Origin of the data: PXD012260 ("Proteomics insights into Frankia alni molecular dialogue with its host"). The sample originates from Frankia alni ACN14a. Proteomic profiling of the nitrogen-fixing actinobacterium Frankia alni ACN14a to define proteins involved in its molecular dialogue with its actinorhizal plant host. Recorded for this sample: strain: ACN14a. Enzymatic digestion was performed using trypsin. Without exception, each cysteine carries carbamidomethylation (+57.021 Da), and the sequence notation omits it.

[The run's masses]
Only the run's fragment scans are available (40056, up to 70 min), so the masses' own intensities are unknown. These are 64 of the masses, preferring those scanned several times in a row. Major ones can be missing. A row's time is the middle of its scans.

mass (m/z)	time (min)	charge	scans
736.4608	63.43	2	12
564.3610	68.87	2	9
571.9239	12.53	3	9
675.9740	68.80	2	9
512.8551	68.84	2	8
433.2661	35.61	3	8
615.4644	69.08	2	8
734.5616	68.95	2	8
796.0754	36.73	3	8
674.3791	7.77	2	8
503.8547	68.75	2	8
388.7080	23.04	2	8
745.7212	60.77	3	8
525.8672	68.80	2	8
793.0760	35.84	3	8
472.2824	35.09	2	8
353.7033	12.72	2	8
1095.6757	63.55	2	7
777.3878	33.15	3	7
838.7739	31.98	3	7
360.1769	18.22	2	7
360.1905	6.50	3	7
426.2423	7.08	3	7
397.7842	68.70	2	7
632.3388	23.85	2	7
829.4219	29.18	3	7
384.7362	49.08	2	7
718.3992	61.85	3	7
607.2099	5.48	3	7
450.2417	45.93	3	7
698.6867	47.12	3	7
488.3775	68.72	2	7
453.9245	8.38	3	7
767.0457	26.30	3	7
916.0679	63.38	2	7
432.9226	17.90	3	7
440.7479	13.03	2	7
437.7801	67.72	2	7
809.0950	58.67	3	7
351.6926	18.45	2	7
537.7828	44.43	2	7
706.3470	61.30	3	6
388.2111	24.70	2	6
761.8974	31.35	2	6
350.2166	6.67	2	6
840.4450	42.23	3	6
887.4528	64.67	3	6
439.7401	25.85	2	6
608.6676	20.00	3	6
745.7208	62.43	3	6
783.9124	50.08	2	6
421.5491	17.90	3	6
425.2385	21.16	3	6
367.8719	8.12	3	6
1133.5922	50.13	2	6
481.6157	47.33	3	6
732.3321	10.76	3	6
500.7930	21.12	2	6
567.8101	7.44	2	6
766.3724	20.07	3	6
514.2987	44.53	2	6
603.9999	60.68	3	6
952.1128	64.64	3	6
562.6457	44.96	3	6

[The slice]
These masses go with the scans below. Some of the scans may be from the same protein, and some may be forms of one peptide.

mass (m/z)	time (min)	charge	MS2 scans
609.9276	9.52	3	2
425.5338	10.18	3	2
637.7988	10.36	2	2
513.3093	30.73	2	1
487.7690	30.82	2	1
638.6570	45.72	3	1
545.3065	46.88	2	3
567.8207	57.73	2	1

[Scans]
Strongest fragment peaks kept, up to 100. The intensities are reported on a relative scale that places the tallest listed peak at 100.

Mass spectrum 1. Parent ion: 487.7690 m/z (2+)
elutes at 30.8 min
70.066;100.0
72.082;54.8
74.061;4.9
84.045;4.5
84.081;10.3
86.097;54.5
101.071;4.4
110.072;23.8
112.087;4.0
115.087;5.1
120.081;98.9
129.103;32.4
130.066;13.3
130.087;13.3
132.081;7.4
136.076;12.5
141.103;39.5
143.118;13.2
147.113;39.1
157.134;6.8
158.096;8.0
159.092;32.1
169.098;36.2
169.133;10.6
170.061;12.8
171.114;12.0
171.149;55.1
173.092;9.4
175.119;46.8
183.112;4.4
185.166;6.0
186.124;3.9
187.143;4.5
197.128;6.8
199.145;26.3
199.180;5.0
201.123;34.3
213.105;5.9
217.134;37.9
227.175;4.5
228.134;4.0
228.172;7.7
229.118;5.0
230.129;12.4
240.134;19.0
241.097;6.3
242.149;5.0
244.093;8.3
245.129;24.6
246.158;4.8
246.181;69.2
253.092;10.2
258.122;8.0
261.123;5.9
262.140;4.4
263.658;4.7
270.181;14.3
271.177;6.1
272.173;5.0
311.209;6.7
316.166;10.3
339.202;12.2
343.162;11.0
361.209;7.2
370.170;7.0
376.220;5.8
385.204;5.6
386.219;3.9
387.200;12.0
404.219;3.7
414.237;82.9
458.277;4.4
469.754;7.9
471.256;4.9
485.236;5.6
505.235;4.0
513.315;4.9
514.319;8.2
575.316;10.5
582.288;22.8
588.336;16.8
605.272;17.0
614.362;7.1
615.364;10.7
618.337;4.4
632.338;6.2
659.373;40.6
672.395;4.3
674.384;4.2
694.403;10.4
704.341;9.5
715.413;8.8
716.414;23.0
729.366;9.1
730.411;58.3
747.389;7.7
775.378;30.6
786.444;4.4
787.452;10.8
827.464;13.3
Matches: {"FPAAVQDVK": "99%"}
From: BD-FAE-like domain-containing protein (FRAAL4242, Q0RHY9)
Peaks accounted for: imm P 70.066, imm F 120.081, y8 2+ 414.237, y2 246.181, y7 730.411, imm V 72.082, y6 659.373, internal PA-CO 141.103, y1 147.113, a2 217.134, internal PA 169.098, y1-H2O 129.103, b2 245.129, internal PAAVQD 582.288, internal PAA 240.134, y5 588.336, y1-NH3 130.087, y8 827.464, internal AV-CO 143.118, internal PAAV 339.202, b4 387.200, internal AV 171.114, internal VQD 343.162, b3 316.166, imm K-NH3 84.081, internal QD 244.093, y2-H2O 228.172, y3 361.209, internal AAV 242.149, y4-H2O 471.256, imm Q-NH3 84.045, imm Q 101.071, internal VQ 228.134

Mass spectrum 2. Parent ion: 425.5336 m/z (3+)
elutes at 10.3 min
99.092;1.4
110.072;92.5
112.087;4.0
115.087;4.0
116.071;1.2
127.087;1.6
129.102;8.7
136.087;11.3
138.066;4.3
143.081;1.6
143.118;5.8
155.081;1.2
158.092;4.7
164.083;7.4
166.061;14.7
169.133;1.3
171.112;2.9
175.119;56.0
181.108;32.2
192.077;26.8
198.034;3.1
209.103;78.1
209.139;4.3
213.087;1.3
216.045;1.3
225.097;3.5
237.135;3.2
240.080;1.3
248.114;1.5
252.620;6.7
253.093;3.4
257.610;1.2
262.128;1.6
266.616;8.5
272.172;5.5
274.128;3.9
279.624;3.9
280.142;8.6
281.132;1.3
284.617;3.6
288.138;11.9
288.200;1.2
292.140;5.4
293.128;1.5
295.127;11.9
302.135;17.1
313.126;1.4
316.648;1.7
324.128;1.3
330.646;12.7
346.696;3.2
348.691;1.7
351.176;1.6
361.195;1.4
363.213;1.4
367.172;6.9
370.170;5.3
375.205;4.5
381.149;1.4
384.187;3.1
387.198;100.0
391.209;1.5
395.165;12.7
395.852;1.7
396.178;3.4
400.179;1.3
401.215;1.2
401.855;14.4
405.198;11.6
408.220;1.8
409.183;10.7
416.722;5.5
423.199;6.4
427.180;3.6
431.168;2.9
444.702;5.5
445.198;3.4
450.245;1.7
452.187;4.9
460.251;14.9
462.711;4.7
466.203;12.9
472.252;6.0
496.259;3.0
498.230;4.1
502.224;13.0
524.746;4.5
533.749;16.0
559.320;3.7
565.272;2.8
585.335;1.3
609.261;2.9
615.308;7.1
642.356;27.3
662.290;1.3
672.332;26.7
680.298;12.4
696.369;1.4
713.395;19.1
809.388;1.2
Matches: {"AHAADHGLDPDR": "99%"}
From: BD-FAE-like domain-containing protein (FRAAL4242, Q0RHY9)
Peaks accounted for: y3 387.198, imm H 110.072, b2 209.103, y1 175.119, a2 181.108, y6 672.332, b6 2+ 302.135, y10 2+ 533.749, y11 3+ 401.855, y4 502.224, b5 466.203, b7 2+ 330.646, internal HAAD 395.165, y7 2+ 405.198, b3 280.142, y5 615.308, internal DHGL 423.199, internal GL-CO 143.118, b9 2+ 444.702, y3-NH3 370.170, y1-NH3 158.092, y8 2+ 462.711, y10-H2O 2+ 524.746, y9 2+ 498.230, imm R-NH3 112.087, internal AA-CO 115.087, internal DH-CO 225.097, internal DH 253.093, internal GL 171.112, b3-H2O 262.128, b4 351.176, internal AA 143.081, b6-H2O 2+ 293.128, internal ADHG 381.149, internal DP 213.087, internal ADH 324.128, y7 809.388

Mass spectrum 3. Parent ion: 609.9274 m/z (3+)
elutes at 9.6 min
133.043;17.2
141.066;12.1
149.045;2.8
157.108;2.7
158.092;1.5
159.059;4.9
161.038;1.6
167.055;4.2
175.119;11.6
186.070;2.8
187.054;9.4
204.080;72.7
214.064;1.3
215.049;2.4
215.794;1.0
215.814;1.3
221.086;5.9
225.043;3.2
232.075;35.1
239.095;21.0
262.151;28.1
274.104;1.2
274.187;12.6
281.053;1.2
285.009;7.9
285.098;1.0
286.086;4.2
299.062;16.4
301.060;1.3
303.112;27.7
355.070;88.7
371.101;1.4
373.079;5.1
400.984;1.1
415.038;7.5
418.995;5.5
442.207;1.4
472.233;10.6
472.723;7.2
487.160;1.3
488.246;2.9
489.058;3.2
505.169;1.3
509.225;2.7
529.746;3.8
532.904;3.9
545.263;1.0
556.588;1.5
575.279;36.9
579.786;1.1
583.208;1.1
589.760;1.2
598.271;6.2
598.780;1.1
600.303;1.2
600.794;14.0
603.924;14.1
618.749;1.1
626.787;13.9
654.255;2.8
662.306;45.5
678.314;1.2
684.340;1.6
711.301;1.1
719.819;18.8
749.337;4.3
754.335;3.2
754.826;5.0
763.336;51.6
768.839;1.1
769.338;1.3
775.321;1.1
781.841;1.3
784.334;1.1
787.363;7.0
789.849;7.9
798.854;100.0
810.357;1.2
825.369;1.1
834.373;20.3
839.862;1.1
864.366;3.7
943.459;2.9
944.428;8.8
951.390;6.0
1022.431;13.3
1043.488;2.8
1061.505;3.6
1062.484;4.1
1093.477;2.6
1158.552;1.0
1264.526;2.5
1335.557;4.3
Matches: {"CAASDAGHDRPDSPESR": "99%"}
From: BD-FAE-like domain-containing protein (FRAAL4242, Q0RHY9)
Peaks accounted for: y15 2+ 798.854, a2 204.080, y14 2+ 763.336, y12 2+ 662.306, y5 575.279, b2 232.075, y2 262.151, b3 303.112, y16 2+ 834.373, y13 2+ 719.819, a1 133.043, prec-H2O 3+ 603.924, y11 2+ 626.787, y1 175.119, y8 2+ 472.233, y15-H2O 2+ 789.849, y7 787.363, y10 2+ 598.271, y14-NH3 2+ 754.826, y15 3+ 532.904, y9 2+ 529.746, y14-H2O 2+ 754.335, y8 943.459, y4 488.246, y1-H2O 157.108, y14 3+ 509.225, y1-NH3 158.092, y16 3+ 556.588, b2-H2O 214.064, b5 505.169, b5-H2O 487.160, internal ASD 274.104, y10-NH3 2+ 589.760, y13-NH3 2+ 711.301, y16-H2O 2+ 825.369, b3-H2O 285.098

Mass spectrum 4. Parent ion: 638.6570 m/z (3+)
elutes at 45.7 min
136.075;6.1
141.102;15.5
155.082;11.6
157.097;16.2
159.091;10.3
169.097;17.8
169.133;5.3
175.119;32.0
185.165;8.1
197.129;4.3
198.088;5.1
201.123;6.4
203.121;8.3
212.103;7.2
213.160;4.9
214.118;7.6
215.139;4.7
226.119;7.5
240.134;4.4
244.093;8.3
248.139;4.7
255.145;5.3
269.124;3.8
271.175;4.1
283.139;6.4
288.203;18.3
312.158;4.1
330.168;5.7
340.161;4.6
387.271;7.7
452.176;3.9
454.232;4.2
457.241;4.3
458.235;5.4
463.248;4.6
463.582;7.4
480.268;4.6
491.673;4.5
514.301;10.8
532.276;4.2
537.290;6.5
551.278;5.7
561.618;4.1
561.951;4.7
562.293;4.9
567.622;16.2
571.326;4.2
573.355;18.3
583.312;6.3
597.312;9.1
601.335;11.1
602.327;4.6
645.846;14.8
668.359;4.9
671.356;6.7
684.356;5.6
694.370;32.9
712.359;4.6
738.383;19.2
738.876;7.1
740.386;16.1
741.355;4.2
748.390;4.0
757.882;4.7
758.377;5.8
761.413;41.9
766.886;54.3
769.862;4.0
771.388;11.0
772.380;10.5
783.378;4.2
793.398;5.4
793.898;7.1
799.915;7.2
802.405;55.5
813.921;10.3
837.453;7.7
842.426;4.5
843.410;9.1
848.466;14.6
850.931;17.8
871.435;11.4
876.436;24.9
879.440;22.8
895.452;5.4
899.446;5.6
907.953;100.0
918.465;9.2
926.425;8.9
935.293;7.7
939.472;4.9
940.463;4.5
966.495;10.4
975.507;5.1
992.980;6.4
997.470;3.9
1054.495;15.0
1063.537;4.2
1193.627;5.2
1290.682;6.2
Matches: {"VGGPAGTRDQVDGMWVLR": "99%"}
From: BD-FAE-like domain-containing protein (FRAAL4242, Q0RHY9)
Peaks accounted for: y17 2+ 907.953, y14 2+ 802.405, y13 2+ 766.886, y6 761.413, y1 175.119, y7 876.436, y16 2+ 879.440, y2 288.203, y4 573.355, y15 2+ 850.931, internal PA 169.097, y15 3+ 567.622, b2 157.097, internal PA-CO 141.102, internal GP 155.082, imm W 159.091, internal DQ 244.093, internal VL-CO 185.165, y3 387.271, b3 214.118, internal GPA 226.119, internal GGP 212.103, y14-NH3 2+ 793.898, internal GGPA 283.139, y13-NH3 2+ 758.377, y17-NH3 2+ 899.446, b9-H2O 793.398, y8 975.507, internal VL 213.160, b10 939.472, y13-H2O 2+ 757.882, y2-NH3 271.175

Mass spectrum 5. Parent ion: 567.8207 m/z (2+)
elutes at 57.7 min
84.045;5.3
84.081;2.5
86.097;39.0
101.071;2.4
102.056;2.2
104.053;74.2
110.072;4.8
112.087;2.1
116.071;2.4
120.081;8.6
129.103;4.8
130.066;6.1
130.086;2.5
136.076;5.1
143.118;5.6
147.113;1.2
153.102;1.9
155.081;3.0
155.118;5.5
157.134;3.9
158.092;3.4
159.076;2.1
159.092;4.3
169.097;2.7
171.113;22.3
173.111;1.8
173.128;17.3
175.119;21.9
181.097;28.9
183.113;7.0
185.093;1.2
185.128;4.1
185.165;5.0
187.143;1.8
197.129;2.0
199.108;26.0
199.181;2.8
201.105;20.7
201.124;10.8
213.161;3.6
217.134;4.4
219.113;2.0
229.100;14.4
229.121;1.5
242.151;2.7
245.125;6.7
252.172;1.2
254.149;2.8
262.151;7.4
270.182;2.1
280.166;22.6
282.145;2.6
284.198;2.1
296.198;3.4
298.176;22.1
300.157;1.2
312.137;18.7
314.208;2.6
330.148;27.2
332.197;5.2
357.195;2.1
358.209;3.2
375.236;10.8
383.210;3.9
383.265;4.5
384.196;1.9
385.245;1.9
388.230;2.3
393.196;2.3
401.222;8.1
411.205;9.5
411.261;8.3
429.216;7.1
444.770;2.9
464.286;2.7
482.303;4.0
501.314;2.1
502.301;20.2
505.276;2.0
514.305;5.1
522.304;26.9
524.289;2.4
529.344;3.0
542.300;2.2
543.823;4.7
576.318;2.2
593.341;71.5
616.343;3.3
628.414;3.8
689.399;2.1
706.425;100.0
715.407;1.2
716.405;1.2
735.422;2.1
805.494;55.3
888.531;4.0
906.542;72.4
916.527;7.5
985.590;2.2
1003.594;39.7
Matches: {"MPTVLAFLSR": "99%"}
From: BD-FAE-like domain-containing protein (FRAAL4242, Q0RHY9)
Peaks accounted for: y6 706.425, imm M 104.053, y8 906.542, y5 593.341, y7 805.494, y9 1003.594, imm L/I 86.097, internal PT-H2O 181.097, b3 330.148, y4 522.304, internal PT 199.108, internal PTV-H2O 280.166, internal PT-CO 171.113, internal PTV 298.176, y1 175.119, a2 201.105, y9 2+ 502.301, b3-H2O 312.137, internal TV-CO 173.128, b2 229.100, internal TV 201.124, y3 375.236, b4-H2O 411.205, imm F 120.081, internal PTVL 411.261, a4 401.222, y2 262.151, b4 429.216, internal TV-H2O 183.113, y2-NH3 245.125, internal LAF 332.197, a5 514.305, internal VL-CO 185.165, internal LA 185.128, y8-H2O 888.531, internal LA-CO 157.134, internal VL 213.161, y1-NH3 158.092, internal TVL-H2O 296.198, y3-NH3 358.209, y8-H2O 2+ 444.770, internal TVL 314.208, b5-H2O 524.289, y9-H2O 985.590, b5 542.300, y5-NH3 576.318, y6-NH3 689.399, imm R-NH3 112.087, internal VLA 284.198, y4-NH3 505.276, internal AF 219.113, internal TVLA 385.245

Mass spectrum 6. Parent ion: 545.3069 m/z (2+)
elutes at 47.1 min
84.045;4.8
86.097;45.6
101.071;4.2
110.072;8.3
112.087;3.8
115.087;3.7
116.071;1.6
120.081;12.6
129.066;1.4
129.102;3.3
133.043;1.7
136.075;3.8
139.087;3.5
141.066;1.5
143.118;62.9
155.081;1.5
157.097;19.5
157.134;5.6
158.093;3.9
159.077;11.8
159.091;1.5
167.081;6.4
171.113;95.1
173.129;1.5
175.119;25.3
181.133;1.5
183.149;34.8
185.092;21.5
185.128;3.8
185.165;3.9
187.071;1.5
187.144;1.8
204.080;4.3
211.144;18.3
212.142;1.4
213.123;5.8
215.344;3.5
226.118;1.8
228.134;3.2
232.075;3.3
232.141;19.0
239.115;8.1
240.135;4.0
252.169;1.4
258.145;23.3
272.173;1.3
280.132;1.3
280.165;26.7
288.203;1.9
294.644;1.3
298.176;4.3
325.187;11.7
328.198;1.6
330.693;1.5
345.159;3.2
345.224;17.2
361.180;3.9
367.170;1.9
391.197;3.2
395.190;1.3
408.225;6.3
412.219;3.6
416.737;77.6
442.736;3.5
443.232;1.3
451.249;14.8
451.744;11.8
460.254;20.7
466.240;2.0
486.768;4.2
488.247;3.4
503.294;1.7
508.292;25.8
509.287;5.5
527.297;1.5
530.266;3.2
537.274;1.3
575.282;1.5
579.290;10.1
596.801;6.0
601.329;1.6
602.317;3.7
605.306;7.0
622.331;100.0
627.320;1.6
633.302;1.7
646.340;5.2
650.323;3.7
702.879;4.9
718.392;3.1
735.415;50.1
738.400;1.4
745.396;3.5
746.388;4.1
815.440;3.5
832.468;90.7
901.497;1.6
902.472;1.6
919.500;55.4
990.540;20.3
Matches: {"VASPLNYLGR": "99%"}
From: BD-FAE-like domain-containing protein (FRAAL4242, Q0RHY9)
Peaks accounted for: y5 622.331, b2 171.113, y7 832.468, y7 2+ 416.737, a2 143.118, y8 919.500, y6 735.415, imm L/I 86.097, internal PL-CO 183.149, internal SPL-H2O 280.165, y4 508.292, y1 175.119, b3 258.145, internal SP 185.092, y8 2+ 460.254, y9 990.540, internal SP-CO 157.097, y2 232.141, internal PL 211.144, y3 345.224, y8-H2O 2+ 451.249, y8-NH3 2+ 451.744, internal AS 159.077, internal PLN 325.187, y5-NH3 605.306, internal SP-H2O 167.081, y7-NH3 2+ 408.225, internal SPL 298.176, y9-H2O 2+ 486.768, b3-H2O 240.135, y1-NH3 158.093, imm R-NH3 112.087, imm Y 136.075, internal SPLN 412.219, y7-NH3 815.440, internal PLNY 488.247, internal LNY 391.197, internal LN 228.134, y6-NH3 718.392, y8-H2O 901.497, y3-NH3 328.198, y8-NH3 902.472, internal AS-H2O 141.066

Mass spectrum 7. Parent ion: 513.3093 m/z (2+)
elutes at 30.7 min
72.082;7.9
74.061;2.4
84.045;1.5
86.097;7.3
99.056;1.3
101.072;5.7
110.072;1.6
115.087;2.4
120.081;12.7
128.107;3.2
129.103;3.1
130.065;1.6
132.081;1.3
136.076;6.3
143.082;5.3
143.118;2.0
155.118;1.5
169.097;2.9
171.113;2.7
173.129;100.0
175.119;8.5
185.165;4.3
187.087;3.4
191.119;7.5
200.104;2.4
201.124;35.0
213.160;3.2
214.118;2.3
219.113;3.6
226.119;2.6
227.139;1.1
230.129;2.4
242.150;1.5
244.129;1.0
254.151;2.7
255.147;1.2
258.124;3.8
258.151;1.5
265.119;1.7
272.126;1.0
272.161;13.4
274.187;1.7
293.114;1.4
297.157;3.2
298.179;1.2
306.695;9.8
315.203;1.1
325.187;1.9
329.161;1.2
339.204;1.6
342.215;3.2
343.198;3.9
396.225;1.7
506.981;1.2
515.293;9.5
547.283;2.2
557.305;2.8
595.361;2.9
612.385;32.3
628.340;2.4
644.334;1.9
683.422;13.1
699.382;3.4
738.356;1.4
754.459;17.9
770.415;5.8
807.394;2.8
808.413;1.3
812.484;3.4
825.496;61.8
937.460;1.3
Matches: {"TVAAAPQLVR": "99%"}
From: BD-FAE-like domain-containing protein (FRAAL4242, Q0RHY9)
Peaks accounted for: a2 173.129, y8 825.496, b2 201.124, y5 612.385, y7 754.459, b3 272.161, y6 683.422, y5 2+ 306.695, y1 175.119, imm V 72.082, imm L/I 86.097, imm Q 101.072, internal AA 143.082, internal LV-CO 185.165, b4 343.198, internal APQ 297.157, internal LV 213.160, y6 2+ 342.215, internal AP 169.097, y5-NH3 595.361, internal VA 171.113, b3-H2O 254.151, internal PQ 226.119, internal AA-CO 115.087, a1 74.061, internal AAA 214.118, internal VA-CO 143.118, b4-H2O 325.187, y2 274.187, b5-H2O 396.225, internal PQL 339.204, imm Q-NH3 84.045, internal QL 242.150, a4 315.203
Likely also present: AWAAAGVEPR/2 at m/z 514.27, with b2 258.124, b3 329.161, y5 557.305, y6 628.340, y7 699.382, y8 770.415

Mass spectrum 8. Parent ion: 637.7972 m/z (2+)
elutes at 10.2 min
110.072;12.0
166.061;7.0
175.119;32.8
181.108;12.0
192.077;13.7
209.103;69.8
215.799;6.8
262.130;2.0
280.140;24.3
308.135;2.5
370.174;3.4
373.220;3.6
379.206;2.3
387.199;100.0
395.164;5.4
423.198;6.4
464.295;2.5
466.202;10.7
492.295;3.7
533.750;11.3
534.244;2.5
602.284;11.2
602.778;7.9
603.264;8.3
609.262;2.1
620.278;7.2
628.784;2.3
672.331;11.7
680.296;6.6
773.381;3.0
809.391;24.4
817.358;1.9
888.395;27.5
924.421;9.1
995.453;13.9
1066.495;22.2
The same neutral mass as scan 2, at another charge and at about the same time. Recurring here: that scan's b2, b3, b5, y1, y3, y6, y7 and y10 2+.
Matches: {"AHAADHGLDPDR": "99%"}
From: BD-FAE-like domain-containing protein (FRAAL4242, Q0RHY9)
Peaks accounted for: y3 387.199, b2 209.103, y1 175.119, b9 888.395, y7 809.391, b3 280.140, y10 1066.495, y9 995.453, imm H 110.072, a2 181.108, y6 672.331, y10 2+ 533.750, y11 2+ 602.284, b5 466.202, y8 924.421, b6 603.264, internal DHGL 423.198, y3-NH3 370.174, b3-H2O 262.130

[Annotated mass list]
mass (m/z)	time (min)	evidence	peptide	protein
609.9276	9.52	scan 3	CAASDAGHDRPDSPESR	BD-FAE-like domain-containing protein (Q0RHY9)
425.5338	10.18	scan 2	AHAADHGLDPDR	BD-FAE-like domain-containing protein (Q0RHY9)
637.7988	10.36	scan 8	AHAADHGLDPDR	BD-FAE-like domain-containing protein (Q0RHY9)
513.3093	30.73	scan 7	TVAAAPQLVR	BD-FAE-like domain-containing protein (Q0RHY9)
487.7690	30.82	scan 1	FPAAVQDVK	BD-FAE-like domain-containing protein (Q0RHY9)
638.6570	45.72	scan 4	VGGPAGTRDQVDGMWVLR	BD-FAE-like domain-containing protein (Q0RHY9)
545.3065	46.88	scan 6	VASPLNYLGR	BD-FAE-like domain-containing protein (Q0RHY9)
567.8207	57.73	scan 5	MPTVLAFLSR	BD-FAE-like domain-containing protein (Q0RHY9)

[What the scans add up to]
- Scans 1, 2, 3, 4, 5, 6, 7 and 8: 7 peptides of BD-FAE-like domain-containing protein (FRAAL4242, Q0RHY9). These scans cover residues 38-55, 146-154, 162-173, 237-253, 258-277 and 334-343 of its 347 residues.